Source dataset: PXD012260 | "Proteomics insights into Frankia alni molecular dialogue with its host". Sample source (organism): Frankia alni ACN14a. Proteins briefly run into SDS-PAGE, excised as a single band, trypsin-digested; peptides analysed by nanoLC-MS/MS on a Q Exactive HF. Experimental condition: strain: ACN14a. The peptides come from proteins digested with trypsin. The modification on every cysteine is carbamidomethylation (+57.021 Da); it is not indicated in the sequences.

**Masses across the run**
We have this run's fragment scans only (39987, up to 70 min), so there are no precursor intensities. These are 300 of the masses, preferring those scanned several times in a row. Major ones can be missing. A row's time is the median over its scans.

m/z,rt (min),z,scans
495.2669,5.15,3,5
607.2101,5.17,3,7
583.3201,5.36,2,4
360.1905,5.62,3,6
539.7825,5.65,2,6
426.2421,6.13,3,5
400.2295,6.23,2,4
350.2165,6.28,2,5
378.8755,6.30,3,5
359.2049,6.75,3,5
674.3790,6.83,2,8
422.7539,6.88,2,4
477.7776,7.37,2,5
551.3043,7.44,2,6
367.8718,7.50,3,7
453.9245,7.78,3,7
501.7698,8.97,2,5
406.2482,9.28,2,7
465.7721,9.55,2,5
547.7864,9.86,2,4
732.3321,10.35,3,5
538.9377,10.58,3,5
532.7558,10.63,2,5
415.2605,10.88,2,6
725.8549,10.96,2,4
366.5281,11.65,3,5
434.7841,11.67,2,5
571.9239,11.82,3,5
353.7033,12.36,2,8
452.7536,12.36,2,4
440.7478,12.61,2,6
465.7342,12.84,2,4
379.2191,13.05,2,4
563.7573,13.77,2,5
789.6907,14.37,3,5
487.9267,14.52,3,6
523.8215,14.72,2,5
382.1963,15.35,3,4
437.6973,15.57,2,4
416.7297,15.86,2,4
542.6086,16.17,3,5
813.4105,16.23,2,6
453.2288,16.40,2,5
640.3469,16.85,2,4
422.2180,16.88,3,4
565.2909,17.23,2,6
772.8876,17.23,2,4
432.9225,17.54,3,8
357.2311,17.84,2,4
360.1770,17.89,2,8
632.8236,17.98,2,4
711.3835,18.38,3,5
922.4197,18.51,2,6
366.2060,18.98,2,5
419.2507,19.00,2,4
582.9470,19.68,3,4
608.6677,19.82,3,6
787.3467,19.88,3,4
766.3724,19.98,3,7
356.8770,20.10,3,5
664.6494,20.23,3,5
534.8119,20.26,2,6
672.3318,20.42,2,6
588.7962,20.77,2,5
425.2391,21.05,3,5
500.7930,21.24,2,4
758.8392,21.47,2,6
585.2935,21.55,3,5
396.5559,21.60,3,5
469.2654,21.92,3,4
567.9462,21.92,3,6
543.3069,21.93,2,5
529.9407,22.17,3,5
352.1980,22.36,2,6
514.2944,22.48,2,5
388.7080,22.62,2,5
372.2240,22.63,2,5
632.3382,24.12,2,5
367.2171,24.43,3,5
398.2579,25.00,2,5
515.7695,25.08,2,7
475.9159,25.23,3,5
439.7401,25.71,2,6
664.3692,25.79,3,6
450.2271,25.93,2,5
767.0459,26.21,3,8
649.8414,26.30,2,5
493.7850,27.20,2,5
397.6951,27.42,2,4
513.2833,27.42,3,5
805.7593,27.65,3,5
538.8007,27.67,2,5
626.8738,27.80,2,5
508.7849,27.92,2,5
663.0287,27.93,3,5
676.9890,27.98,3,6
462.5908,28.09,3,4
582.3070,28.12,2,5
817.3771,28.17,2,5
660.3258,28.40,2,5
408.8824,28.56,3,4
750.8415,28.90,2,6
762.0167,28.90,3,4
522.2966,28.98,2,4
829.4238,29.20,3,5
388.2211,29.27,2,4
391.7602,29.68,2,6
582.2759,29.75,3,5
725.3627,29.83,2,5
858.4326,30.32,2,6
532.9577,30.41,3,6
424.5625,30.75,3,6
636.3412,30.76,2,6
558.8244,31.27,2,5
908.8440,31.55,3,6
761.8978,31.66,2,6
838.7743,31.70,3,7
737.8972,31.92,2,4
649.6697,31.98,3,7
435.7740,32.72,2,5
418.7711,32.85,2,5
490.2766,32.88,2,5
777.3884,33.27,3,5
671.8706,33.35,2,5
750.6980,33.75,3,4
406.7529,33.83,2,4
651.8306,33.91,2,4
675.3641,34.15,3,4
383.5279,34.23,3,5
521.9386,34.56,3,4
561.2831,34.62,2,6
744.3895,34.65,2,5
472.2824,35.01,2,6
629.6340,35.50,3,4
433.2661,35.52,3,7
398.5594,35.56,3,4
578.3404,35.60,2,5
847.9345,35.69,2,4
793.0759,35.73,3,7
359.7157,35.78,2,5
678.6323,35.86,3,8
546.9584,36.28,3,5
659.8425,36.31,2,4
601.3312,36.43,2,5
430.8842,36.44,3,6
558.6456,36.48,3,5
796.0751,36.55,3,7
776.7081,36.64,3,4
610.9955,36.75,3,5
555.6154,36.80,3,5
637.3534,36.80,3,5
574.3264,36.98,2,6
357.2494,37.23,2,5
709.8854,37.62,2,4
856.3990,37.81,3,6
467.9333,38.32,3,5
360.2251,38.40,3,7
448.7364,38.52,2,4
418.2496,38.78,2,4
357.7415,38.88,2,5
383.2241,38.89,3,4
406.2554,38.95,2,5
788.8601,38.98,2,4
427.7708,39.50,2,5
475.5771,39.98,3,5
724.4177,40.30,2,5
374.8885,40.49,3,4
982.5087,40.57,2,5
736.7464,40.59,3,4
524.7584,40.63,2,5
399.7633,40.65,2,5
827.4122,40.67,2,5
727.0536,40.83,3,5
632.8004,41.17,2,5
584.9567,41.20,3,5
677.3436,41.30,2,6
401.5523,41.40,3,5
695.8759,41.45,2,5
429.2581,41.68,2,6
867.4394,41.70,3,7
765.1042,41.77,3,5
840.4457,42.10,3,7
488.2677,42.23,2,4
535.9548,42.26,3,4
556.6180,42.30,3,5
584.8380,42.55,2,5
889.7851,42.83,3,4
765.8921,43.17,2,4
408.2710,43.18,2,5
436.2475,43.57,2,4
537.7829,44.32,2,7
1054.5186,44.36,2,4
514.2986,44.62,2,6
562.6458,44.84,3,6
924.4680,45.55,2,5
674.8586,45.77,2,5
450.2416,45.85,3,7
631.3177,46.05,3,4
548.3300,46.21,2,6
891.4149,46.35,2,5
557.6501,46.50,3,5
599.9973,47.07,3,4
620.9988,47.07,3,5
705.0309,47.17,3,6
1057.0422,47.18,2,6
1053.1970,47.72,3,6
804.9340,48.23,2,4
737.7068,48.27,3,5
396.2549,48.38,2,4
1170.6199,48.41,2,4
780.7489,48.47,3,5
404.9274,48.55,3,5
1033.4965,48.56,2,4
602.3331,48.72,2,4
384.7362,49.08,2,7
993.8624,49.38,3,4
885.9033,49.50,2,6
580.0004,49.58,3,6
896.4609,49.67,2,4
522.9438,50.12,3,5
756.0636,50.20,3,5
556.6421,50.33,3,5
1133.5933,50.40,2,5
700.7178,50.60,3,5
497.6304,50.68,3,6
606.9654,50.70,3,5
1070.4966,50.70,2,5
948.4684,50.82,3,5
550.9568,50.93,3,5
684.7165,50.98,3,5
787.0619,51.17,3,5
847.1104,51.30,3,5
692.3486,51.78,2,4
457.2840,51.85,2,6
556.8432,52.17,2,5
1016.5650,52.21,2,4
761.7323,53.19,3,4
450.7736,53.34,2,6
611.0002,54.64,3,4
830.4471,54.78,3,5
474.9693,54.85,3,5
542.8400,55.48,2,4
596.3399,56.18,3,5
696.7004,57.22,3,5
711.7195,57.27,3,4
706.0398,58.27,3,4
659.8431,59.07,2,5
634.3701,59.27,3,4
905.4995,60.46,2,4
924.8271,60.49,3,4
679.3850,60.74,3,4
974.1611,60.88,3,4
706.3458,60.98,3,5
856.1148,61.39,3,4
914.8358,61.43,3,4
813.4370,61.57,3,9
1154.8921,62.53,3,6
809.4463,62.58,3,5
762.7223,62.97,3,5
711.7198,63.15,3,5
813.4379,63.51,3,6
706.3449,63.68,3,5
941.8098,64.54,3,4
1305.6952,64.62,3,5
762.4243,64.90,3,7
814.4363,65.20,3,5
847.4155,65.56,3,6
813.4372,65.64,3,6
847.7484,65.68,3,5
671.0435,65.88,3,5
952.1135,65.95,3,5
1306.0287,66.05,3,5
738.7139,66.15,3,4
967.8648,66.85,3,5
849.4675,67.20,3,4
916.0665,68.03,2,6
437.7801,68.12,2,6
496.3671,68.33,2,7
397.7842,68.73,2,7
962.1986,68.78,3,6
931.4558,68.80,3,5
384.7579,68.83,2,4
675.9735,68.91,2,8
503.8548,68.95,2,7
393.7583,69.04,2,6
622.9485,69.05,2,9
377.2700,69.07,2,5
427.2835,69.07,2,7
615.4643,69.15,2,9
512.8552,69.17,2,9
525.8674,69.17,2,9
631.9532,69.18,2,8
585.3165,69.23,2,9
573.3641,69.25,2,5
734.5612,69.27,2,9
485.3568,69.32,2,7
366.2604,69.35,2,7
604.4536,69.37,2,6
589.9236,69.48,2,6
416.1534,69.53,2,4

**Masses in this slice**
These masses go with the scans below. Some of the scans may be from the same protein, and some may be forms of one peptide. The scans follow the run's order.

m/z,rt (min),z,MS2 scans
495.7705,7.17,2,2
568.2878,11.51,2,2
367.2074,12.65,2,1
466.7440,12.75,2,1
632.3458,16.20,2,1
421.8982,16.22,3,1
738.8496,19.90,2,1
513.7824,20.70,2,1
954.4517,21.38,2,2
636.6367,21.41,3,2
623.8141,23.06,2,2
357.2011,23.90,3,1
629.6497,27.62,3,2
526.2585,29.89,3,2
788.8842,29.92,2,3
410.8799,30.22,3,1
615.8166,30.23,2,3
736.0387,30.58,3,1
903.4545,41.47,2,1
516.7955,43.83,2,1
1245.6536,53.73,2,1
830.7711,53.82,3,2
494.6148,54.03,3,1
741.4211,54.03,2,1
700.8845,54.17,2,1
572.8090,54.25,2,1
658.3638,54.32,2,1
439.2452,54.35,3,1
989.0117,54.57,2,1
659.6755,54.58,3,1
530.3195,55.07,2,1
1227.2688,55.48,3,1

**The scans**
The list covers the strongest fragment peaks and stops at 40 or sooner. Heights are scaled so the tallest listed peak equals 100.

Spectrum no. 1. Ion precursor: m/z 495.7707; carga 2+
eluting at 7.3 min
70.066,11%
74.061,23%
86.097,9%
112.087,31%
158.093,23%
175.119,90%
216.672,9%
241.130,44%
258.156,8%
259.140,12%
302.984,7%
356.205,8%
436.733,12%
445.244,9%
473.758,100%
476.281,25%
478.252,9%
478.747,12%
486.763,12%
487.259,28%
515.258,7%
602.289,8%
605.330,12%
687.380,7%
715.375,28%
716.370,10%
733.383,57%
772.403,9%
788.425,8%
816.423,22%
Fragment matches:
m/z 74.06: a1
m/z 86.10: Imm-L/I
m/z 112.09: Imm-R-NH3
m/z 158.09: y1-NH3
m/z 175.12: y1
m/z 241.13: b2-NH3
m/z 258.16: b2
m/z 259.14: y2-NH3
m/z 436.73: y7-NH3²⁺
m/z 445.24: y7²⁺
m/z 476.28: y4
m/z 486.76: precursor-H2O²⁺
m/z 487.26: precursor-NH3²⁺
m/z 515.26: b4
m/z 602.29: b5
m/z 605.33: y5
m/z 687.38: a6
m/z 715.38: b6
m/z 733.38: y6
m/z 788.43: a7
m/z 816.42: b7
Proposed peptide: TRQESLTR
P(correct): 99%
Protein: Helicase (FRAAL0248, Q0RU19)

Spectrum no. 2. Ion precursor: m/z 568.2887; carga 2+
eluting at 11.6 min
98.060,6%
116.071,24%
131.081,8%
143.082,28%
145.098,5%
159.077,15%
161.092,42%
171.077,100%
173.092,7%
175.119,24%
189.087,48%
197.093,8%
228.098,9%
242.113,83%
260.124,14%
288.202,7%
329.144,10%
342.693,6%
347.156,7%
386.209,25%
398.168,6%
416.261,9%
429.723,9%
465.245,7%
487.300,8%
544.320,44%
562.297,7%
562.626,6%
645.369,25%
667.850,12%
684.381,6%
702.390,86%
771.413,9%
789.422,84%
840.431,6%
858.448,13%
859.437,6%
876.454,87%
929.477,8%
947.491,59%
Fragment matches:
m/z 131.08: int AS-CO
m/z 145.10: int TA-CO
m/z 159.08: int AS
m/z 161.09: a2
m/z 171.08: b2-H2O
m/z 173.09: int TA
m/z 175.12: y1
m/z 189.09: b2
m/z 242.11: b3-H2O
m/z 260.12: b3
m/z 288.20: y2
m/z 329.14: b4-H2O
m/z 342.69: y7-H2O²⁺
m/z 347.16: b4
m/z 386.21: y8-H2O²⁺
m/z 416.26: y3
m/z 429.72: y9-H2O²⁺
m/z 465.25: y10-H2O²⁺
m/z 487.30: y4
m/z 544.32: y5
m/z 645.37: y6
m/z 684.38: y7-H2O
m/z 702.39: y7
m/z 771.41: y8-H2O
m/z 789.42: y8
m/z 858.45: y9-H2O
m/z 876.45: y9
m/z 929.48: y10-H2O
m/z 947.49: y10
Proposed peptide: STASSGTGAQIR
P(correct): 99%
Protein: Serine protease, heat shock protein (FRAAL0094, Q0RUG4)

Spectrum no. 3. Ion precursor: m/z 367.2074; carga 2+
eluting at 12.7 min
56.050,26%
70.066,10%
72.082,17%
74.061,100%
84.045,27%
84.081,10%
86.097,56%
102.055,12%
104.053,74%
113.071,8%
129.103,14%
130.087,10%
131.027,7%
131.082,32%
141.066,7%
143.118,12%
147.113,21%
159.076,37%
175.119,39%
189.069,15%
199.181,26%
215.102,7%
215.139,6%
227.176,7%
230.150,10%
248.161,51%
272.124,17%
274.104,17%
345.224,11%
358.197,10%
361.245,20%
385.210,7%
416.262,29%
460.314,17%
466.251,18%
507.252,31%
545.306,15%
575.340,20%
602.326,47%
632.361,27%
Fragment matches:
m/z 72.08: Imm-V
m/z 74.06: a1
m/z 84.08: Imm-K-NH3
m/z 86.10: Imm-L/I
m/z 129.10: y1-H2O
m/z 130.09: y1-NH3
m/z 131.08: a2
m/z 141.07: b2-H2O
m/z 147.11: y1
m/z 159.08: b2
m/z 215.10: int DV
m/z 215.14: int IT
m/z 230.15: y2-H2O
m/z 248.16: y2
m/z 272.12: int GDV
m/z 274.10: b3
m/z 361.25: y3
m/z 385.21: int GDVI
m/z 460.31: y4
m/z 575.34: y5
m/z 632.36: y6
Proposed peptide: TGDVITK
P(correct): 99%
Protein: Serine protease, heat shock protein (FRAAL0094, Q0RUG4)
Likely co-fragmented peptide: MGEAAVR (2+, m/z 367.19): y1 175.12, b2 189.07, y3 345.22, y4 416.26, y5 545.31, y6 602.33

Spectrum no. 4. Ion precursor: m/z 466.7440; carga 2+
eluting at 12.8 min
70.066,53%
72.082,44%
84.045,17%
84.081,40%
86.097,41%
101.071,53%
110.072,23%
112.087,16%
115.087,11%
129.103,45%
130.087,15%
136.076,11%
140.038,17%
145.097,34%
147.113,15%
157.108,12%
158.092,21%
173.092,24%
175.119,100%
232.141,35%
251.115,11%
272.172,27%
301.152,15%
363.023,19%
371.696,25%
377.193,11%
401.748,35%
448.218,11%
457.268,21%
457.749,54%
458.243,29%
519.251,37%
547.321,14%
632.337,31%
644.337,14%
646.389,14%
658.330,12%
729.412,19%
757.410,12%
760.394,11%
Fragment matches:
m/z 84.05: Imm-Q-NH3
m/z 86.10: Imm-L/I
m/z 101.07: Imm-Q
m/z 112.09: Imm-R-NH3
m/z 145.10: a2
m/z 157.11: y1-H2O
m/z 158.09: y1-NH3
m/z 173.09: b2
m/z 175.12: y1
m/z 232.14: y2
m/z 301.15: b3
m/z 371.70: y7-H2O²⁺
m/z 448.22: y4
m/z 519.25: y5
m/z 632.34: y6
m/z 760.39: y7
Proposed peptide: TAQIATDGR
P(correct): 99%
Protein: Oxidoreductase (FRAAL5403, Q0RES0)

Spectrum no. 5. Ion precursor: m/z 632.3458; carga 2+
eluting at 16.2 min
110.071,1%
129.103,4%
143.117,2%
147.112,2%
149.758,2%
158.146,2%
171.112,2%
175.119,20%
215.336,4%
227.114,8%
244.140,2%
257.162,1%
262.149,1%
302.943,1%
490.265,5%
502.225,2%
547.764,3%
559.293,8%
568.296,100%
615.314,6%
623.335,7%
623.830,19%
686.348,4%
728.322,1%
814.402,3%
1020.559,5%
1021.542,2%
Fragment matches:
m/z 129.10: y1-H2O
m/z 147.11: y1
m/z 227.11: b2-NH3
m/z 244.14: b2
m/z 502.23: b4
m/z 559.29: b9²⁺
m/z 615.31: b5
m/z 623.34: precursor-H2O²⁺
m/z 623.83: precursor-NH3²⁺
m/z 686.35: b6
m/z 814.40: b7
m/z 1020.56: y8
Proposed peptide: SREELAQFRK
P(correct): 99%
Protein: Helicase (FRAAL0248, Q0RU19)

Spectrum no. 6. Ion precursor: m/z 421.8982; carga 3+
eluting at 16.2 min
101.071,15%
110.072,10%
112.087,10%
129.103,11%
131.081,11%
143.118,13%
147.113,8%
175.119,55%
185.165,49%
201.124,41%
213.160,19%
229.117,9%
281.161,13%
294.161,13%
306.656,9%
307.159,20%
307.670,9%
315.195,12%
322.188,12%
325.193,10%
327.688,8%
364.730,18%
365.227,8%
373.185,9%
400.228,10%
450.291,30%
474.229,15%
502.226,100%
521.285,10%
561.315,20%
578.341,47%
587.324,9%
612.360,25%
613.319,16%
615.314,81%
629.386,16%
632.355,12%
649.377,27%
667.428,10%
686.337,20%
The same neutral mass as scan 5, at another charge and at about the same time. Recurring here: scan 5's b4, b5 and y1.
Fragment matches:
m/z 101.07: Imm-Q
m/z 112.09: Imm-R-NH3
m/z 129.10: y1-H2O
m/z 147.11: y1
m/z 281.16: y4-NH3²⁺
m/z 325.19: y5²⁺
m/z 373.19: b3
m/z 474.23: a4
m/z 502.23: b4
m/z 561.32: y4-NH3
m/z 578.34: y4
m/z 615.31: b5
m/z 632.36: y5-NH3
m/z 649.38: y5
Proposed peptide: SREELAQFRK
P(correct): 99%
Protein: Helicase (FRAAL0248, Q0RU19)

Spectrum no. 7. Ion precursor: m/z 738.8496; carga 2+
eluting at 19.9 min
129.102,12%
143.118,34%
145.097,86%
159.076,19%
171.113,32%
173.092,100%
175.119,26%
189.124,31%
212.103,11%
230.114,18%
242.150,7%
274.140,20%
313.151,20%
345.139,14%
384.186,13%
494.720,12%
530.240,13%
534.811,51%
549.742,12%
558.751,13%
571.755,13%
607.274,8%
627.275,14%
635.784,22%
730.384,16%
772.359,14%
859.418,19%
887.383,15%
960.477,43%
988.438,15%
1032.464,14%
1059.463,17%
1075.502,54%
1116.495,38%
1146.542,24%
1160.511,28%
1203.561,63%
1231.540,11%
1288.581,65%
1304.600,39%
Fragment matches:
m/z 145.10: a2
m/z 159.08: int TG
m/z 171.11: y2-H2O
m/z 173.09: b2
m/z 189.12: y2
m/z 212.10: int ATG-H2O
m/z 230.11: int ATG
m/z 242.15: int AGI
m/z 274.14: b3
m/z 313.15: b4-H2O
m/z 345.14: int TGAD
m/z 384.19: b5-H2O
m/z 571.76: b11-H2O²⁺
m/z 607.27: b12-H2O²⁺
m/z 635.78: b13-H2O²⁺
m/z 730.38: y7
m/z 859.42: y8
m/z 960.48: y9
m/z 1032.46: b10
m/z 1075.50: y10
m/z 1146.54: y11
m/z 1160.51: b11
m/z 1203.56: y12
m/z 1231.54: b12
m/z 1288.58: b13
m/z 1304.60: y13
Proposed peptide: TATGADTEREQAGIG
P(correct): 99%
Protein: Oxidoreductase (FRAAL5403, Q0RES0)

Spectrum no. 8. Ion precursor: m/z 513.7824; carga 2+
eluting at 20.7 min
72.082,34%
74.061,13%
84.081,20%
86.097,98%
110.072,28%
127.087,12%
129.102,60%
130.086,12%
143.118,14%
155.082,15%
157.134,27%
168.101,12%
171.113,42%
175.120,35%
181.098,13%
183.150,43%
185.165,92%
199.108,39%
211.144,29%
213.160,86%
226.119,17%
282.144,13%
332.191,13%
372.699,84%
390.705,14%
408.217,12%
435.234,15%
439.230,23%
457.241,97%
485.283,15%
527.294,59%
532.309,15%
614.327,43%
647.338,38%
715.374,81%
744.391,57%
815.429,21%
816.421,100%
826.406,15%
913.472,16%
Fragment matches:
m/z 74.06: Imm-T
m/z 86.10: Imm-L/I
m/z 127.09: int GP-CO
m/z 155.08: int GP
m/z 171.11: int PT-CO
m/z 175.12: y1
m/z 181.10: int PT-H2O
m/z 183.15: a2
m/z 199.11: int PT
m/z 211.14: b2
m/z 457.24: y9²⁺
m/z 527.29: y5
m/z 614.33: y6
m/z 715.37: y7
m/z 816.42: y8
m/z 913.47: y9
Proposed peptide: LPTTSPTGPR
P(correct): 99%
Protein: Oxidoreductase (FRAAL5403, Q0RES0)

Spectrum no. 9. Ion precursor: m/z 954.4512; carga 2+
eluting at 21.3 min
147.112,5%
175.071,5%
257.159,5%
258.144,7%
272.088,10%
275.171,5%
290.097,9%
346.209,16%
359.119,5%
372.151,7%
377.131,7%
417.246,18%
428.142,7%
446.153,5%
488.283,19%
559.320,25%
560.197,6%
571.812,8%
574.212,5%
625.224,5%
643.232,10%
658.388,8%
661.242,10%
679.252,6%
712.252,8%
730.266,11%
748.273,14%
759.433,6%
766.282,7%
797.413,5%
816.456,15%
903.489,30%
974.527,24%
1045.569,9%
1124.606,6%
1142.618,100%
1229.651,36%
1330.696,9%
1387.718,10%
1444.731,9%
Fragment matches:
m/z 147.11: y1
m/z 175.07: b2
m/z 257.16: y2-H2O
m/z 258.14: y2-NH3
m/z 272.09: b3-H2O
m/z 275.17: y2
m/z 290.10: b3
m/z 346.21: y3
m/z 359.12: b4-H2O
m/z 377.13: b4
m/z 417.25: y4
m/z 446.15: b5-H2O
m/z 488.28: y5
m/z 559.32: y6
m/z 560.20: b7-H2O
m/z 571.81: y13²⁺
m/z 658.39: y7
m/z 661.24: b8-H2O
m/z 679.25: b8
m/z 748.27: b9-H2O
m/z 759.43: y8
m/z 766.28: b9
m/z 816.46: y9
m/z 903.49: y10
m/z 974.53: y11
m/z 1045.57: y12
m/z 1124.61: y13-H2O
m/z 1142.62: y13
m/z 1229.65: y14
m/z 1330.70: y15
m/z 1387.72: y16
m/z 1444.73: y17
Proposed peptide: SSDSSGGTSPAASGTVAAAAQK
P(correct): 99%
Protein: Serine protease, heat shock protein (FRAAL0094, Q0RUG4)

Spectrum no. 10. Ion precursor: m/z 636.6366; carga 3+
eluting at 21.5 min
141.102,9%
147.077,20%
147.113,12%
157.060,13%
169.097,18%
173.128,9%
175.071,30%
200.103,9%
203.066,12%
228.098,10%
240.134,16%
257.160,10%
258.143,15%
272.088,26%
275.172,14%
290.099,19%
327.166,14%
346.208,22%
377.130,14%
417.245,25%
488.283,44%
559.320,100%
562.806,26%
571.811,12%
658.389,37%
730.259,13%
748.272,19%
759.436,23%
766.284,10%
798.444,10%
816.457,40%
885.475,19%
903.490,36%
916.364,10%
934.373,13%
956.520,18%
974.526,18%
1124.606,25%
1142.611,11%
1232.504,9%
The same neutral mass as scan 9, at another charge and at about the same time. The peaks in common include that scan's y6, y7, y8, y9, y10, y11, y13 and y13²⁺.
Fragment matches:
m/z 141.10: int PA-CO
m/z 147.08: a2
m/z 147.11: y1
m/z 157.06: b2-H2O
m/z 169.10: int PA
m/z 175.07: b2
m/z 200.10: int AQ
m/z 203.07: int SD
m/z 240.13: int PAA
m/z 257.16: y2-H2O
m/z 258.14: y2-NH3
m/z 272.09: b3-H2O
m/z 275.17: y2
m/z 290.10: b3
m/z 327.17: int SPAA
m/z 346.21: y3
m/z 377.13: b4
m/z 417.25: y4
m/z 488.28: y5
m/z 559.32: y6
m/z 562.81: y13-H2O²⁺
m/z 571.81: y13²⁺
m/z 658.39: y7
m/z 748.27: b9-H2O
m/z 759.44: y8
m/z 766.28: b9
m/z 798.44: y9-H2O
m/z 816.46: y9
m/z 885.48: y10-H2O
m/z 903.49: y10
m/z 916.36: b11-H2O
m/z 934.37: b11
m/z 956.52: y11-H2O
m/z 974.53: y11
m/z 1124.61: y13-H2O
m/z 1142.61: y13
m/z 1232.50: b15-H2O
Proposed peptide: SSDSSGGTSPAASGTVAAAAQK
P(correct): 99%
Protein: Serine protease, heat shock protein (FRAAL0094, Q0RUG4)

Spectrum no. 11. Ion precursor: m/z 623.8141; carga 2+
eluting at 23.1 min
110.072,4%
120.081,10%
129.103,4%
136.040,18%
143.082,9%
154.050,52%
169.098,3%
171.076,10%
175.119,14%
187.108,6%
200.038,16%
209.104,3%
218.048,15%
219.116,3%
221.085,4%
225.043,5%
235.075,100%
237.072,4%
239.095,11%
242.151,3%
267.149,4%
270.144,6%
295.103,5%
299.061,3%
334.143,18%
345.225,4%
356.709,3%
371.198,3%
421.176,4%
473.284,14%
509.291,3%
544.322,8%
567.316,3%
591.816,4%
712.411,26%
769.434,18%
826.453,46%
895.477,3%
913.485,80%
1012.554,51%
Fragment matches:
m/z 143.08: int AA
m/z 169.10: int PA
m/z 171.08: b2-CH4SO
m/z 175.12: y1
m/z 187.11: int VS
m/z 235.08: b2
m/z 242.15: int AGL
m/z 270.14: b3-CH4SO
m/z 334.14: b3
m/z 345.23: y3
m/z 356.71: y8²⁺
m/z 421.18: b4
m/z 473.28: y5
m/z 544.32: y6
m/z 591.82: precursor-CH4SO²⁺
m/z 712.41: y8
m/z 769.43: y9
m/z 826.45: y10
m/z 895.48: y11-H2O
m/z 913.49: y11
m/z 1012.55: y12
Proposed peptide: SM(+15.99)VSGGPAAGAGLR
P(correct): 99%
Protein: Serine protease, heat shock protein (FRAAL0094, Q0RUG4)

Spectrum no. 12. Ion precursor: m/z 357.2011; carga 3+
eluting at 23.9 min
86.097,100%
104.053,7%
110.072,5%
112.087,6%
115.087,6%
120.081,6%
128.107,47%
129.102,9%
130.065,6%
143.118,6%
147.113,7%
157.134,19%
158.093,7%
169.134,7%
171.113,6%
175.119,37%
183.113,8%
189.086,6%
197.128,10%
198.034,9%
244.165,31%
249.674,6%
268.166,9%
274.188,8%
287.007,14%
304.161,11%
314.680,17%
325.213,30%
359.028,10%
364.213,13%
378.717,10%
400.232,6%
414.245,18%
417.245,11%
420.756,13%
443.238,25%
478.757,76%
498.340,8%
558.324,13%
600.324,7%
Fragment matches:
m/z 86.10: Imm-L/I
m/z 112.09: Imm-R-NH3
m/z 157.13: a2
m/z 158.09: y1-NH3
m/z 175.12: y1
m/z 378.72: y6²⁺
m/z 414.25: y4
m/z 443.24: y7²⁺
m/z 478.76: y8²⁺
m/z 600.32: y5
Proposed peptide: LAERWPAAR
P(correct): 99%
Protein: Helicase (FRAAL0248, Q0RU19)

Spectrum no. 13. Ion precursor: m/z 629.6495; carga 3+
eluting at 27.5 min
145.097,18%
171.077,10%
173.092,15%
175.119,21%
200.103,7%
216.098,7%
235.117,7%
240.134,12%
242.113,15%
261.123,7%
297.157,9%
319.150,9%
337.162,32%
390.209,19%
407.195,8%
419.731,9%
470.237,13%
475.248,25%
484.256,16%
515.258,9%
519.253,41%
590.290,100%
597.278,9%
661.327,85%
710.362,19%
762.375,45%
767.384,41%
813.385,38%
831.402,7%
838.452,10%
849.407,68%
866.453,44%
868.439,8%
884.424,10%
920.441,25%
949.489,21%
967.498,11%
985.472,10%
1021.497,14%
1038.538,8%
Fragment matches:
m/z 145.10: int TA-CO
m/z 173.09: int TA
m/z 175.12: y1
m/z 200.10: b2
m/z 216.10: int NT
m/z 235.12: int HP
m/z 261.12: int PY
m/z 319.15: b3-H2O
m/z 337.16: b3
m/z 390.21: y3
m/z 475.25: b9-H2O²⁺
m/z 484.26: b9²⁺
m/z 519.25: y4
m/z 590.29: y5
m/z 597.28: b5
m/z 661.33: y6
m/z 710.36: b6
m/z 762.38: y7
m/z 767.38: b7
m/z 831.40: y8-H2O
m/z 838.45: a8
m/z 849.41: y8
m/z 866.45: b8
m/z 920.44: y9
m/z 949.49: b9-H2O
m/z 967.50: b9
m/z 1021.50: y10
m/z 1038.54: b10
Proposed peptide: AQHPYLGVTASTAAENTR
P(correct): 99%
Protein: Serine protease, heat shock protein (FRAAL0094, Q0RUG4)

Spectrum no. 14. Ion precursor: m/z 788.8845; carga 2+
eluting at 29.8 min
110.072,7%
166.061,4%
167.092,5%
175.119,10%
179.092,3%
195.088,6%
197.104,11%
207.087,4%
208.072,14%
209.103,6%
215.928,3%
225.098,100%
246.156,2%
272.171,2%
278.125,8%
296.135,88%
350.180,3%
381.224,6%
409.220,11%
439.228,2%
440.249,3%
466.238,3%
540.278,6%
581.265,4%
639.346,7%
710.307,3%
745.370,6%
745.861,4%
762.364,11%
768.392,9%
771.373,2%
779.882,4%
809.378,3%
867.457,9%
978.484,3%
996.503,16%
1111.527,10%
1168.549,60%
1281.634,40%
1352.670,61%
Fragment matches:
m/z 110.07: Imm-H
m/z 175.12: y1
m/z 197.10: a2
m/z 207.09: b2-H2O
m/z 209.10: int HA
m/z 225.10: b2
m/z 278.13: b3-H2O
m/z 296.14: b3
m/z 381.22: a4
m/z 409.22: b4
m/z 439.23: y3
m/z 466.24: b5
m/z 540.28: y4
m/z 581.27: b6
m/z 639.35: y5
m/z 710.31: b7
m/z 745.37: y13²⁺
m/z 768.39: y6
m/z 779.88: precursor-H2O²⁺
m/z 809.38: b8
m/z 867.46: y7
m/z 978.48: y8-H2O
m/z 996.50: y8
m/z 1111.53: y9
m/z 1168.55: y10
m/z 1281.63: y11
m/z 1352.67: y12
Proposed peptide: SHAIGDEVEVTYTR
P(correct): 99%
Protein: Serine protease, heat shock protein (FRAAL0094, Q0RUG4)

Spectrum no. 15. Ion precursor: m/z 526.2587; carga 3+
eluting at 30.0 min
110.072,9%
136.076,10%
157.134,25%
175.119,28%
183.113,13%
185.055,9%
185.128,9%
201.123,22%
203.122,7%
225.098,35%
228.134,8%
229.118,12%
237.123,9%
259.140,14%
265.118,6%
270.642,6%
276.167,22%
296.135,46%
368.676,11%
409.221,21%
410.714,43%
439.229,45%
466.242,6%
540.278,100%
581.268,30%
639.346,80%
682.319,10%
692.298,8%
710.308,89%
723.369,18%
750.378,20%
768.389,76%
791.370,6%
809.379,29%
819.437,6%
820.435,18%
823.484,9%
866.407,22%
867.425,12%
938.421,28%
Same neutral mass as scan 14, in a different charge state and at about the same time. The peaks in common include that scan's b6, b7, b8, y1, y3, y4, y5 and y6.
Fragment matches:
m/z 110.07: Imm-H
m/z 136.08: Imm-Y
m/z 157.13: int AI-CO
m/z 175.12: y1
m/z 183.11: int VT-H2O
m/z 185.13: int AI
m/z 201.12: int VT
m/z 225.10: b2
m/z 229.12: int EV
m/z 237.12: int TY-CO
m/z 259.14: y2-NH3
m/z 265.12: int TY
m/z 270.64: y4²⁺
m/z 276.17: y2
m/z 296.14: b3
m/z 409.22: b4
m/z 439.23: y3
m/z 466.24: b5
m/z 540.28: y4
m/z 581.27: b6
m/z 639.35: y5
m/z 682.32: a7
m/z 692.30: b7-H2O
m/z 710.31: b7
m/z 750.38: y6-H2O
m/z 768.39: y6
m/z 791.37: b8-H2O
m/z 809.38: b8
m/z 938.42: b9
Proposed peptide: SHAIGDEVEVTYTR
P(correct): 99%
Protein: Serine protease, heat shock protein (FRAAL0094, Q0RUG4)

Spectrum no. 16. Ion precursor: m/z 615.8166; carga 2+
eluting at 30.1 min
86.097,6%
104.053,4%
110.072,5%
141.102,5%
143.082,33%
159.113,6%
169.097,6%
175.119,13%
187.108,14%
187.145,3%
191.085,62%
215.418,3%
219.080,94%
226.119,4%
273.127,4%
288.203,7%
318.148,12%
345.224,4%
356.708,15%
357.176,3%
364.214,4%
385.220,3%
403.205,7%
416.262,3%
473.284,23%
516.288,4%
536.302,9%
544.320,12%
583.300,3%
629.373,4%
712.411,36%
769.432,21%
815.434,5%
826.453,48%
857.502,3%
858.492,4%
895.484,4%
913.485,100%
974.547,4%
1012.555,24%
Relative to scan 11, the neutral mass is about 16.00 Da lighter. Shared peaks include scan 11's y5, y6, y8, y8²⁺, y9, y10, y11 and y12. Moved by the same mass: scan 11's b2 to 219.08, b3 to 318.15.
Fragment matches:
m/z 86.10: Imm-L/I
m/z 104.05: Imm-M
m/z 141.10: int PA-CO
m/z 143.08: int AA
m/z 159.11: int VS-CO
m/z 169.10: int PA
m/z 175.12: y1
m/z 187.11: int VS
m/z 191.09: a2
m/z 219.08: b2
m/z 226.12: int GPA
m/z 288.20: y2
m/z 318.15: b3
m/z 345.22: y3
m/z 356.71: y8²⁺
m/z 385.22: y9²⁺
m/z 416.26: y4
m/z 473.28: y5
m/z 544.32: y6
m/z 712.41: y8
m/z 769.43: y9
m/z 826.45: y10
m/z 913.49: y11
m/z 1012.56: y12
Proposed peptide: SMVSGGPAAGAGLR
P(correct): 99%
Protein: Serine protease, heat shock protein (FRAAL0094, Q0RUG4)

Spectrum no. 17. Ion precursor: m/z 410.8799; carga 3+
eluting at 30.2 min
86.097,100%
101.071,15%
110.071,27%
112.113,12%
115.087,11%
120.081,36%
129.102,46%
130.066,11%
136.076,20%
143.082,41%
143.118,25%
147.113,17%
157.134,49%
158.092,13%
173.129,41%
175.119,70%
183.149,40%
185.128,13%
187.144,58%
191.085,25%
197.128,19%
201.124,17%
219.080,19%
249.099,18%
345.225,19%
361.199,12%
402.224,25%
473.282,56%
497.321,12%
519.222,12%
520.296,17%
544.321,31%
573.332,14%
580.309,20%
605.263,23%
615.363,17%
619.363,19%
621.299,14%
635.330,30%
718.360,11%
Same neutral mass as scan 16, in a different charge state and at about the same time. Recurring here: scan 16's b2, y1, y3, y5 and y6.
Fragment matches:
m/z 86.10: Imm-L/I
m/z 158.09: y1-NH3
m/z 175.12: y1
m/z 191.09: a2
m/z 219.08: b2
m/z 345.23: y3
m/z 473.28: y5
m/z 519.22: b6
m/z 544.32: y6
m/z 615.36: y7
Proposed peptide: SMVSGGPAAGAGLR
P(correct): 99%
Protein: Serine protease, heat shock protein (FRAAL0094, Q0RUG4)

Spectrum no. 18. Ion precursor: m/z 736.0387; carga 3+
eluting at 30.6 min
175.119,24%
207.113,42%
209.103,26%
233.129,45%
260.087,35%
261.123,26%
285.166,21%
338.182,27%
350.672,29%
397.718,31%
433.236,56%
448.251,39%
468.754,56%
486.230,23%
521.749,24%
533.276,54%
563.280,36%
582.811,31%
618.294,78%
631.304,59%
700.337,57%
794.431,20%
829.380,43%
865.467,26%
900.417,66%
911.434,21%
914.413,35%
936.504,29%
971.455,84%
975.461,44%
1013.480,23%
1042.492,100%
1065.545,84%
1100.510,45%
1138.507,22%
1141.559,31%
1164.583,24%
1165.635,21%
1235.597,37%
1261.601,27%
Fragment matches:
m/z 175.12: y1
m/z 285.17: b3
m/z 350.67: y6²⁺
m/z 397.72: b8²⁺
m/z 433.24: b9²⁺
m/z 448.25: y4
m/z 468.75: b10²⁺
m/z 486.23: y9²⁺
m/z 521.75: y10²⁺
m/z 533.28: b11²⁺
m/z 563.28: y5
m/z 582.81: b12²⁺
m/z 700.34: y6
m/z 794.43: b8
m/z 829.38: y7
m/z 865.47: b9
m/z 900.42: y8
m/z 936.50: b10
m/z 971.46: y9
m/z 1042.49: y10
m/z 1065.55: b11
m/z 1141.56: y11
Proposed peptide: GARPGLNQAAEVAAAEHDATTR
P(correct): 99%
Protein: Bacterioferritin (FRAAL1472, Q0RQP5)
Likely co-fragmented peptide: SGDLSVDETTYSAK (2+, m/z 736.84): b3 260.09, y8 914.41, y9 1013.48, y10 1100.51

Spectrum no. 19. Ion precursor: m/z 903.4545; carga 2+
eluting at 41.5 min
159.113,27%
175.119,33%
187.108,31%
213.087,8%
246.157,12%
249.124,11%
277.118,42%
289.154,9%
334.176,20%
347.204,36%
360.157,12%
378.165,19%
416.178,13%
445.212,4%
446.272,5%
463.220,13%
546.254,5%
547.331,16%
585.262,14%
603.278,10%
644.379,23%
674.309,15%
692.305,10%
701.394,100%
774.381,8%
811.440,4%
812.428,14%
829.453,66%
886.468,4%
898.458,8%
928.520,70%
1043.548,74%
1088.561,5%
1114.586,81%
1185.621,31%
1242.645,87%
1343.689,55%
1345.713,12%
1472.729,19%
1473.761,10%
Fragment matches:
m/z 159.11: a2
m/z 175.12: y1
m/z 187.11: b2
m/z 246.16: y2
m/z 249.12: int FE-CO
m/z 277.12: int FE
m/z 334.18: b3
m/z 347.20: y3
m/z 360.16: int FET-H2O
m/z 378.17: int FET
m/z 445.21: b4-H2O
m/z 446.27: y4
m/z 463.22: b4
m/z 546.25: b5-H2O
m/z 603.28: b6-H2O
m/z 644.38: y6
m/z 674.31: b7-H2O
m/z 701.39: y7
m/z 811.44: y8-H2O
m/z 812.43: y8-NH3
m/z 829.45: y8
m/z 928.52: y9
m/z 1043.55: y10
m/z 1114.59: y11
m/z 1185.62: y12
m/z 1242.65: y13
m/z 1343.69: y14
m/z 1472.73: y15
Proposed peptide: SVFETGAADVQGPTVTAR
P(correct): 99%
Protein: Oxidoreductase (FRAAL5403, Q0RES0)

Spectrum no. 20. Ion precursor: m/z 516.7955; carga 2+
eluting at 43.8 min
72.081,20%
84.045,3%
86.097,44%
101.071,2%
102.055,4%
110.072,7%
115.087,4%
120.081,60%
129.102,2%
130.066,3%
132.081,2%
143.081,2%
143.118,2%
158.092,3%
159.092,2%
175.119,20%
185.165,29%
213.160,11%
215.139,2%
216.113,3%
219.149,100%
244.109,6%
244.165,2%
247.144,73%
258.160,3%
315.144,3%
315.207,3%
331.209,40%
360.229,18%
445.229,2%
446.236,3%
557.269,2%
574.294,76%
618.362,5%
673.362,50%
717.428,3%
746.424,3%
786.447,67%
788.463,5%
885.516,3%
Fragment matches:
m/z 72.08: Imm-V
m/z 86.10: Imm-L/I
m/z 120.08: Imm-F
m/z 158.09: y1-NH3
m/z 175.12: y1
m/z 185.17: int VL-CO
m/z 213.16: int VL
m/z 219.15: a2
m/z 247.14: b2
m/z 331.21: y3
m/z 360.23: b3
m/z 446.24: y4
m/z 557.27: y6-NH3
m/z 574.29: y6
m/z 673.36: y7
m/z 786.45: y8
m/z 885.52: y9
Proposed peptide: FVLVGADGVR
P(correct): 99%
Protein: Helicase (FRAAL0248, Q0RU19)

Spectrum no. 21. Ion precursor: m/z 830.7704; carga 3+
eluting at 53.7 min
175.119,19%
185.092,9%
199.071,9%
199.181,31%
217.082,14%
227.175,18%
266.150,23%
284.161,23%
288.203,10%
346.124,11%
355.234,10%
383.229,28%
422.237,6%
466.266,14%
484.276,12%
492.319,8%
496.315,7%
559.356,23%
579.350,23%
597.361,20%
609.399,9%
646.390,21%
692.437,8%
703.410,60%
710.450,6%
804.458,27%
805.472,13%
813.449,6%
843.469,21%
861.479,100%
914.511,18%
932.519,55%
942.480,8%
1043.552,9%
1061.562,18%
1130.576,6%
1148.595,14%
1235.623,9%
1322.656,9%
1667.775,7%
Fragment matches:
m/z 175.12: y1
m/z 185.09: int PS
m/z 199.07: int SE-H2O
m/z 199.18: a2
m/z 217.08: int SE
m/z 227.18: b2
m/z 266.15: int PSV-H2O
m/z 284.16: int PSV
m/z 288.20: y2
m/z 346.12: int SEE
m/z 383.23: int PSVV
m/z 422.24: y9-H2O²⁺
m/z 484.28: int PSVVT
m/z 492.32: b5-H2O
m/z 559.36: y5
m/z 597.36: int PSVVTI
m/z 609.40: b6
m/z 646.39: y6
m/z 692.44: b7-H2O
m/z 703.41: y7
m/z 710.45: b7
m/z 804.46: y8
m/z 843.47: y9-H2O
m/z 861.48: y9
m/z 914.51: y10-H2O
m/z 932.52: y10
m/z 1043.55: y11-H2O
m/z 1061.56: y11
m/z 1130.58: y12-H2O
m/z 1148.60: y12
m/z 1235.62: y13
m/z 1322.66: y14
m/z 1667.78: y17
Proposed peptide: ILPSVVTISEESSSEAGTGSGTIIR
P(correct): 99%
Protein: Serine protease, heat shock protein (FRAAL0094, Q0RUG4)

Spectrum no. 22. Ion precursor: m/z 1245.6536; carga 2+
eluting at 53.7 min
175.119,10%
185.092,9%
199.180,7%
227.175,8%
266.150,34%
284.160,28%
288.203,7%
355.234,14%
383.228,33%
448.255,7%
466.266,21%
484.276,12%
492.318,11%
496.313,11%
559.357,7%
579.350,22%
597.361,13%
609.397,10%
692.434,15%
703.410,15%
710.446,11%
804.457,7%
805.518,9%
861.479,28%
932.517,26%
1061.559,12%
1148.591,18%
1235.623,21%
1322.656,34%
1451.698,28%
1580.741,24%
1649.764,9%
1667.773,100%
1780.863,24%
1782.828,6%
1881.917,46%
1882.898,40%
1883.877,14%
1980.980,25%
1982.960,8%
The same neutral mass as scan 21, at another charge and at about the same time. Shared peaks include that scan's y8, y9, y10, y11, y12, y13, y14 and y17.
Fragment matches:
m/z 175.12: y1
m/z 185.09: int PS
m/z 199.18: a2
m/z 227.18: b2
m/z 266.15: int PSV-H2O
m/z 284.16: int PSV
m/z 288.20: y2
m/z 383.23: int PSVV
m/z 484.28: int PSVVT
m/z 492.32: b5-H2O
m/z 559.36: y5
m/z 597.36: int PSVVTI
m/z 609.40: b6
m/z 692.43: b7-H2O
m/z 703.41: y7
m/z 710.45: b7
m/z 804.46: y8
m/z 805.52: b8-H2O
m/z 861.48: y9
m/z 932.52: y10
m/z 1061.56: y11
m/z 1148.59: y12
m/z 1235.62: y13
m/z 1322.66: y14
m/z 1451.70: y15
m/z 1580.74: y16
m/z 1649.76: y17-H2O
m/z 1667.77: y17
m/z 1780.86: y18
m/z 1881.92: y19
m/z 1980.98: y20
Proposed peptide: ILPSVVTISEESSSEAGTGSGTIIR
P(correct): 99%
Protein: Serine protease, heat shock protein (FRAAL0094, Q0RUG4)

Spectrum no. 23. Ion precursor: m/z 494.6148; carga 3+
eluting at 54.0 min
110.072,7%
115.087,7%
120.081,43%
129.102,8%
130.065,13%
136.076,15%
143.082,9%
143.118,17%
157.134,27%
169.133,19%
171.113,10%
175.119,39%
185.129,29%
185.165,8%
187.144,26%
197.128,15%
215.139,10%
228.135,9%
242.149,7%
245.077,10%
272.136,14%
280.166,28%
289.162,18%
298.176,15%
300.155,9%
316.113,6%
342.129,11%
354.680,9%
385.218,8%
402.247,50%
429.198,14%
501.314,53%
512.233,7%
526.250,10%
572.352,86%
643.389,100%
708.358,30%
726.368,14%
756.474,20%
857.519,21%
Fragment matches:
m/z 115.09: int AA-CO
m/z 143.08: int AA
m/z 143.12: int AV-CO
m/z 157.13: a2
m/z 169.13: int PV-CO
m/z 171.11: int AV
m/z 175.12: y1
m/z 185.13: b2
m/z 187.14: int TI-CO
m/z 197.13: int PV
m/z 215.14: int TI
m/z 228.14: int LN
m/z 242.15: int AAV
m/z 245.08: int DE
m/z 272.14: y2-NH3
m/z 280.17: int PVT-H2O
m/z 289.16: y2
m/z 298.18: int PVT
m/z 300.16: b3
m/z 316.11: int ADE
m/z 342.13: int DEP
m/z 385.22: y3-NH3
m/z 402.25: y3
m/z 429.20: b4
m/z 501.31: y4
m/z 526.25: b5
m/z 572.35: y5
m/z 643.39: y6
m/z 708.36: b7-H2O
m/z 726.37: b7
m/z 756.47: y7
m/z 857.52: y8
Proposed peptide: IADEPVTIAAVLNR
P(correct): 99%
Protein: Bacterioferritin (FRAAL1472, Q0RQP5)

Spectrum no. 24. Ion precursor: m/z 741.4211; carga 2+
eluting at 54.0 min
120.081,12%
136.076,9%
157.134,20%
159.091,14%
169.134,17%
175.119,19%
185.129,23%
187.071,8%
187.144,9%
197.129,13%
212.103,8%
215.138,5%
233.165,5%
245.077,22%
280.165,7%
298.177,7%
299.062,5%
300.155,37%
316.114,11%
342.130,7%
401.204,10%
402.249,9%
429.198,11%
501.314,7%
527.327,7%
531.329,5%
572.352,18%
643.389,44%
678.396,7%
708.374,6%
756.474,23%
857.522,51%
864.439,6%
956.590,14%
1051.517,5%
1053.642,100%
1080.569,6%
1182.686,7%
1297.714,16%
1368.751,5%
The same neutral mass as scan 23, in a different charge state and at about the same time. Shared peaks include that scan's b4, y1, y3, y4, y5, y6, y7 and y8.
Fragment matches:
m/z 157.13: a2
m/z 169.13: int PV-CO
m/z 175.12: y1
m/z 185.13: b2
m/z 187.07: int AD
m/z 187.14: int TI-CO
m/z 197.13: int PV
m/z 215.14: int TI
m/z 245.08: int DE
m/z 280.17: int PVT-H2O
m/z 298.18: int PVT
m/z 300.16: b3
m/z 316.11: int ADE
m/z 342.13: int DEP
m/z 401.20: a4
m/z 402.25: y3
m/z 429.20: b4
m/z 501.31: y4
m/z 527.33: y10²⁺
m/z 572.35: y5
m/z 643.39: y6
m/z 756.47: y7
m/z 857.52: y8
m/z 956.59: y9
m/z 1053.64: y10
m/z 1182.69: y11
m/z 1297.71: y12
m/z 1368.75: y13
Proposed peptide: IADEPVTIAAVLNR
P(correct): 99%
Protein: Bacterioferritin (FRAAL1472, Q0RQP5)

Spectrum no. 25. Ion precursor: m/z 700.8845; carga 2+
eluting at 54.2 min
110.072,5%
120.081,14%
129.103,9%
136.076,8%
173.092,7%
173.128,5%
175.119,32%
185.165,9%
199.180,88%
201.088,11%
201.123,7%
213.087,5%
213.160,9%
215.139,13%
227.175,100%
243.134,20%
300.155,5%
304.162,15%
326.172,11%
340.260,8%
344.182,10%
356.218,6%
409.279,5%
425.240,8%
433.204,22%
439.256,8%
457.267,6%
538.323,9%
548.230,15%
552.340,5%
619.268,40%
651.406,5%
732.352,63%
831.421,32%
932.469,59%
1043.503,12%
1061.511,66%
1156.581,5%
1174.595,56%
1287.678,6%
Fragment matches:
m/z 173.13: int TV-CO
m/z 175.12: y1
m/z 185.17: int VL-CO
m/z 199.18: a2
m/z 201.12: int TV
m/z 213.16: int VL
m/z 215.14: int IE-CO
m/z 227.18: b2
m/z 243.13: int IE
m/z 300.16: int LAD
m/z 304.16: y2
m/z 326.17: int IET-H2O
m/z 340.26: b3
m/z 344.18: int IET
m/z 356.22: int LIE
m/z 433.20: y3
m/z 457.27: int LIET
m/z 548.23: y4
m/z 552.34: b5-H2O
m/z 619.27: y5
m/z 651.41: b6-H2O
m/z 732.35: y6
m/z 831.42: y7
m/z 932.47: y8
m/z 1043.50: y9-H2O
m/z 1061.51: y9
m/z 1156.58: y10-H2O
m/z 1174.60: y10
m/z 1287.68: y11
Proposed peptide: ILIETVLADEER
P(correct): 99%
Protein: Bacterioferritin (FRAAL1472, Q0RQP5)

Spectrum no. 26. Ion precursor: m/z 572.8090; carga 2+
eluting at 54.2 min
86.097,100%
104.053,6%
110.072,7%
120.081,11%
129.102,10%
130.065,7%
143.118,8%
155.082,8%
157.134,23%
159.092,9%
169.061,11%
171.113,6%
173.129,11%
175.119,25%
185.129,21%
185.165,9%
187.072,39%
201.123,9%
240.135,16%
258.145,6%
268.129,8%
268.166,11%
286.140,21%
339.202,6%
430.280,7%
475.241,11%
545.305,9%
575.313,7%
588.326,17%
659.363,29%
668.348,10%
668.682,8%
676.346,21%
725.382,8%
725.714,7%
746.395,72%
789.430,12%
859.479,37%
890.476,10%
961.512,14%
Fragment matches:
m/z 86.10: Imm-L/I
m/z 159.09: Imm-W
m/z 169.06: b2-H2O
m/z 173.13: int LS-CO
m/z 175.12: y1
m/z 187.07: b2
m/z 201.12: int LS
m/z 258.15: a3
m/z 268.13: b3-H2O
m/z 286.14: b3
m/z 475.24: y3
m/z 588.33: y4
m/z 659.36: y5
m/z 746.40: y6
m/z 859.48: y7
Proposed peptide: EGVLSALNWR
P(correct): 99%
Protein: Helicase (FRAAL0248, Q0RU19)
Likely co-fragmented peptide: ALATIMDAIAR (2+, m/z 573.32): b2 185.13, y4 430.28, y5 545.31, y6 676.35, y7 789.43, y8 890.48, y9 961.51

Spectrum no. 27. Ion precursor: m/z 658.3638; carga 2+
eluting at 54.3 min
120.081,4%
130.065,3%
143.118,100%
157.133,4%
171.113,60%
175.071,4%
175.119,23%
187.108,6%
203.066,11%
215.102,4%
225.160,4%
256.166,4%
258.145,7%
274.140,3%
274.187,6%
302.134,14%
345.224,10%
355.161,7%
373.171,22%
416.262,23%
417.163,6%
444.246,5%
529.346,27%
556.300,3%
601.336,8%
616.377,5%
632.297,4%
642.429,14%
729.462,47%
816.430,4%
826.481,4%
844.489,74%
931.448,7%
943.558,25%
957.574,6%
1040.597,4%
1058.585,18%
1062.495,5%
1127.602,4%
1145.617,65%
Fragment matches:
m/z 143.12: a2
m/z 171.11: b2
m/z 175.07: int SD-CO
m/z 175.12: y1
m/z 187.11: int VS
m/z 203.07: int SD
m/z 215.10: int DV
m/z 256.17: int IAA
m/z 258.15: b3
m/z 274.19: y2
m/z 302.13: int VSD
m/z 345.22: y3
m/z 355.16: b4-H2O
m/z 373.17: b4
m/z 416.26: y4
m/z 417.16: int SDVD
m/z 529.35: y5
m/z 642.43: y6
m/z 729.46: y7
m/z 826.48: y8-H2O
m/z 844.49: y8
m/z 943.56: y9
m/z 1058.59: y10
m/z 1127.60: y11-H2O
m/z 1145.62: y11
Proposed peptide: AVSDVDSLIAAVR
P(correct): 99%
Protein: Serine protease, heat shock protein (FRAAL0094, Q0RUG4)

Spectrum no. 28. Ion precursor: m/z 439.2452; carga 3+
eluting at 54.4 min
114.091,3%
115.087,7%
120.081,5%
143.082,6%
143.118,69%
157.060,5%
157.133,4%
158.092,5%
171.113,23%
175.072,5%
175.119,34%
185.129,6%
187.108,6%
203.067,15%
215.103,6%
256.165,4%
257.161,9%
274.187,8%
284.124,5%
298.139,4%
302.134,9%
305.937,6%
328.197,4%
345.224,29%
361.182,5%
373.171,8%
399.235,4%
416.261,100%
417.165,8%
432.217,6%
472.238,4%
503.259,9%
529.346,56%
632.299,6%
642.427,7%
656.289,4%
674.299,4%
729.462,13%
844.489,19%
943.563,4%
Same neutral mass as scan 27, in a different charge state and at about the same time. Recurring here: that scan's y2, y3, y4, y5, y6, y7, y8 and y9.
Fragment matches:
m/z 115.09: int AA-CO
m/z 143.08: int AA
m/z 143.12: a2
m/z 157.13: int IA-CO
m/z 158.09: y1-NH3
m/z 171.11: b2
m/z 175.07: int SD-CO
m/z 175.12: y1
m/z 185.13: int IA
m/z 187.11: int VS
m/z 203.07: int SD
m/z 215.10: int DV
m/z 256.17: int IAA
m/z 257.16: y2-NH3
m/z 274.19: y2
m/z 284.12: int VSD-H2O
m/z 302.13: int VSD
m/z 328.20: y3-NH3
m/z 345.22: y3
m/z 373.17: b4
m/z 399.24: y4-NH3
m/z 416.26: y4
m/z 472.24: b5
m/z 529.35: y5
m/z 642.43: y6
m/z 656.29: b7-H2O
m/z 674.30: b7
m/z 729.46: y7
m/z 844.49: y8
m/z 943.56: y9
Proposed peptide: AVSDVDSLIAAVR
P(correct): 99%
Protein: Serine protease, heat shock protein (FRAAL0094, Q0RUG4)

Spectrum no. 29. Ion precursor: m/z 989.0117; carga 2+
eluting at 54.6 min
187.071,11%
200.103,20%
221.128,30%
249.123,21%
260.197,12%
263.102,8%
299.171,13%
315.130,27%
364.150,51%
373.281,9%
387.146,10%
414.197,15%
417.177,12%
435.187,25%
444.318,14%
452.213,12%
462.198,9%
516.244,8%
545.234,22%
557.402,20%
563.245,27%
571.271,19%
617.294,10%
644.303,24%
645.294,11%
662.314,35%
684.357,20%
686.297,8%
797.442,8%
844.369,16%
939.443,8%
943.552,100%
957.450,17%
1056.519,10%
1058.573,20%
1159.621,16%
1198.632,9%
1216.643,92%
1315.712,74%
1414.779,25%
Fragment matches:
m/z 187.07: int DA
m/z 200.10: int AQ
m/z 221.13: a2
m/z 249.12: b2
m/z 260.20: y2
m/z 263.10: int FD
m/z 299.17: int AQV
m/z 315.13: int DAQ
m/z 364.15: b3
m/z 373.28: y3
m/z 414.20: int DAQV
m/z 417.18: b4-H2O
m/z 435.19: b4
m/z 444.32: y4
m/z 462.20: int FDAQ
m/z 545.23: b5-H2O
m/z 557.40: y5
m/z 563.25: b5
m/z 571.27: int PSSDLA
m/z 644.30: b6-H2O
m/z 645.29: b6-NH3
m/z 662.31: b6
m/z 943.55: y9
m/z 1058.57: y10
m/z 1159.62: y11
m/z 1198.63: y12-H2O
m/z 1216.64: y12
m/z 1315.71: y13
m/z 1414.78: y14
Proposed peptide: TFDAQVVGTDPSSDLAIIK
P(correct): 99%
Protein: Serine protease, heat shock protein (FRAAL0094, Q0RUG4)

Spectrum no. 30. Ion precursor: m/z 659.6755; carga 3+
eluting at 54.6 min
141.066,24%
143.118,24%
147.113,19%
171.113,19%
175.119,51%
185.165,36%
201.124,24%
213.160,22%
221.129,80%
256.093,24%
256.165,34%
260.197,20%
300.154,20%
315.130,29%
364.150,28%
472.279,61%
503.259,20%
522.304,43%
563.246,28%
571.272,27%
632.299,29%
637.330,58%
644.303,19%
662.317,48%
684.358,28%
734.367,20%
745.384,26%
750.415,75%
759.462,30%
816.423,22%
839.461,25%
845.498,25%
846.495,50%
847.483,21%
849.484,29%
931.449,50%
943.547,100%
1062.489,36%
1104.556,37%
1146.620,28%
Same neutral mass as scan 29, at another charge and at about the same time. The peaks in common include that scan's b3, b5, b6, y2 and y9.
Fragment matches:
m/z 147.11: y1
m/z 221.13: a2
m/z 256.17: int VVG
m/z 260.20: y2
m/z 300.15: int DLA
m/z 315.13: int DAQ
m/z 364.15: b3
m/z 472.28: y9²⁺
m/z 563.25: b5
m/z 571.27: int PSSDLA
m/z 644.30: b6-H2O
m/z 662.32: b6
m/z 759.46: y7
m/z 846.50: y8
m/z 943.55: y9
Proposed peptide: TFDAQVVGTDPSSDLAIIK
P(correct): 90%
Protein: Serine protease, heat shock protein (FRAAL0094, Q0RUG4)

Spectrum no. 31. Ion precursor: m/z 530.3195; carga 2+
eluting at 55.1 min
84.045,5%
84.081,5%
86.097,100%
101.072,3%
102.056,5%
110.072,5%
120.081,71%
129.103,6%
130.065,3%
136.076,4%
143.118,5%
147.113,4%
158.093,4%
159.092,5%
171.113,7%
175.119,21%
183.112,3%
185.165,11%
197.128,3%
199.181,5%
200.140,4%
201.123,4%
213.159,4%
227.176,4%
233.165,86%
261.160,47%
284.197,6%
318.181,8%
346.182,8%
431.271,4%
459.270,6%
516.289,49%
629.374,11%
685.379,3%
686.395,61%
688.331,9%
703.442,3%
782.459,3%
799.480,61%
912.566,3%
Fragment matches:
m/z 86.10: Imm-L/I
m/z 120.08: Imm-F
m/z 143.12: int LG-CO
m/z 158.09: y1-NH3
m/z 171.11: int LG
m/z 175.12: y1
m/z 199.18: int LL-CO
m/z 227.18: int LL
m/z 233.17: a2
m/z 261.16: b2
m/z 284.20: int LLG
m/z 346.18: y3
m/z 459.27: y4
m/z 516.29: y5
m/z 629.37: y6
m/z 686.40: y7
m/z 782.46: y8-NH3
m/z 799.48: y8
m/z 912.57: y9
Proposed peptide: FLLGIGLGNR
P(correct): 99%
Protein: Oxidoreductase (FRAAL5403, Q0RES0)

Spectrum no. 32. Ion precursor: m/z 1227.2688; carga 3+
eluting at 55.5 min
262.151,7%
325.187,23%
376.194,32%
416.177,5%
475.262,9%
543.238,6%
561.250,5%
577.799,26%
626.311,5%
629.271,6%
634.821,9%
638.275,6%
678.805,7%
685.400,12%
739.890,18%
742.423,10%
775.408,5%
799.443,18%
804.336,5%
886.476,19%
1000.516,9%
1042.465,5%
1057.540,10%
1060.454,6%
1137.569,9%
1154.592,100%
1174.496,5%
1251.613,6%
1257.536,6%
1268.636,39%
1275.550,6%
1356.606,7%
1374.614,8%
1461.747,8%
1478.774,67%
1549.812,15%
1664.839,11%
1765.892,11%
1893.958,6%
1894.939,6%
Fragment matches:
m/z 262.15: y2
m/z 325.19: int PIN
m/z 376.19: y3
m/z 416.18: int QTDA
m/z 475.26: y4
m/z 543.24: b6-H2O
m/z 561.25: b6
m/z 577.80: y12²⁺
m/z 626.31: y13-NH3²⁺
m/z 634.82: y13²⁺
m/z 685.40: y6
m/z 739.89: y15²⁺
m/z 742.42: y7
m/z 775.41: y16²⁺
m/z 799.44: y8
m/z 804.34: b8
m/z 886.48: y9
m/z 1000.52: y10
m/z 1057.54: y11
m/z 1060.45: b10
m/z 1137.57: y12-NH3
m/z 1154.59: y12
m/z 1174.50: b11
m/z 1251.61: y13-NH3
m/z 1257.54: b12-H2O
m/z 1268.64: y13
m/z 1275.55: b12
m/z 1356.61: b13-H2O
m/z 1374.61: b13
m/z 1461.75: y15-NH3
m/z 1478.77: y15
m/z 1549.81: y16
m/z 1664.84: y17
m/z 1765.89: y18
m/z 1893.96: y19
Proposed peptide: TGDSTVQDQQNTVLDAIQTDAPINPGNSGGPLVNSR
P(correct): 99%
Protein: Serine protease, heat shock protein (FRAAL0094, Q0RUG4)

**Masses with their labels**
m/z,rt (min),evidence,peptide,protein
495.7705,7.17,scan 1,TRQESLTR,Helicase (Q0RU19)
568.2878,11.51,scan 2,STASSGTGAQIR,"Serine protease, heat shock protein (Q0RUG4)"
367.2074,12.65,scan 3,TGDVITK,"Serine protease, heat shock protein (Q0RUG4)"
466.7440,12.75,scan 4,TAQIATDGR,Oxidoreductase (Q0RES0)
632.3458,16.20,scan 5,SREELAQFRK,Helicase (Q0RU19)
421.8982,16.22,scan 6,SREELAQFRK,Helicase (Q0RU19)
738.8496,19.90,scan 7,TATGADTEREQAGIG,Oxidoreductase (Q0RES0)
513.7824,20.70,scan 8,LPTTSPTGPR,Oxidoreductase (Q0RES0)
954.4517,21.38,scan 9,SSDSSGGTSPAASGTVAAAAQK,"Serine protease, heat shock protein (Q0RUG4)"
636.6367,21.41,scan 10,SSDSSGGTSPAASGTVAAAAQK,"Serine protease, heat shock protein (Q0RUG4)"
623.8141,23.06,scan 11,SM(+15.99)VSGGPAAGAGLR,"Serine protease, heat shock protein (Q0RUG4)"
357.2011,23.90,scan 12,LAERWPAAR,Helicase (Q0RU19)
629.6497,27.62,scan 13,AQHPYLGVTASTAAENTR,"Serine protease, heat shock protein (Q0RUG4)"
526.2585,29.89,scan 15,SHAIGDEVEVTYTR,"Serine protease, heat shock protein (Q0RUG4)"
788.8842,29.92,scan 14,SHAIGDEVEVTYTR,"Serine protease, heat shock protein (Q0RUG4)"
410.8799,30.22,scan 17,SMVSGGPAAGAGLR,"Serine protease, heat shock protein (Q0RUG4)"
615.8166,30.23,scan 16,SMVSGGPAAGAGLR,"Serine protease, heat shock protein (Q0RUG4)"
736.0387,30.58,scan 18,GARPGLNQAAEVAAAEHDATTR,Bacterioferritin (Q0RQP5)
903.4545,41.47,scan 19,SVFETGAADVQGPTVTAR,Oxidoreductase (Q0RES0)
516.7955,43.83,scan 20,FVLVGADGVR,Helicase (Q0RU19)
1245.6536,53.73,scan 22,ILPSVVTISEESSSEAGTGSGTIIR,"Serine protease, heat shock protein (Q0RUG4)"
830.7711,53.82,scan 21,ILPSVVTISEESSSEAGTGSGTIIR,"Serine protease, heat shock protein (Q0RUG4)"
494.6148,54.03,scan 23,IADEPVTIAAVLNR,Bacterioferritin (Q0RQP5)
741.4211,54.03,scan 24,IADEPVTIAAVLNR,Bacterioferritin (Q0RQP5)
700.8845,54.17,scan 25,ILIETVLADEER,Bacterioferritin (Q0RQP5)
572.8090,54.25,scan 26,EGVLSALNWR,Helicase (Q0RU19)
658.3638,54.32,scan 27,AVSDVDSLIAAVR,"Serine protease, heat shock protein (Q0RUG4)"
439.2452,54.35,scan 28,AVSDVDSLIAAVR,"Serine protease, heat shock protein (Q0RUG4)"
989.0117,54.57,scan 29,TFDAQVVGTDPSSDLAIIK,"Serine protease, heat shock protein (Q0RUG4)"
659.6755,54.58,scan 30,TFDAQVVGTDPSSDLAIIK,"Serine protease, heat shock protein (Q0RUG4)"
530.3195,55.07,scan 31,FLLGIGLGNR,Oxidoreductase (Q0RES0)
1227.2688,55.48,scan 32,TGDSTVQDQQNTVLDAIQTDAPINPGNSGGPLVNSR,"Serine protease, heat shock protein (Q0RUG4)"

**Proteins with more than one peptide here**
- Scans 1, 5, 6, 12, 20 and 26: 5 peptides of Helicase (FRAAL0248, Q0RU19). These scans cover residues 967-976, 1025-1043, 1046-1053 and 1100-1109 of its 1159 residues.
- Scans 2, 3, 9, 10, 11, 13, 14, 15, 16, 17, 21, 22, 27, 28, 29, 30 and 32: 10 peptides of Serine protease, heat shock protein (FRAAL0094, Q0RUG4). These scans cover residues 40-86, 116-134, 184-219, 273-323 and 328-354 of its 372 residues.
- Scans 4, 7, 8, 19 and 31: 5 peptides of Oxidoreductase (FRAAL5403, Q0RES0). These scans cover residues 77-95, 122-149 and 310-324 of its 324 residues.
- Scans 18, 23, 24 and 25: 3 peptides of Bacterioferritin (FRAAL1472, Q0RQP5). These scans cover residues 50-63 and 97-130 of its 167 residues.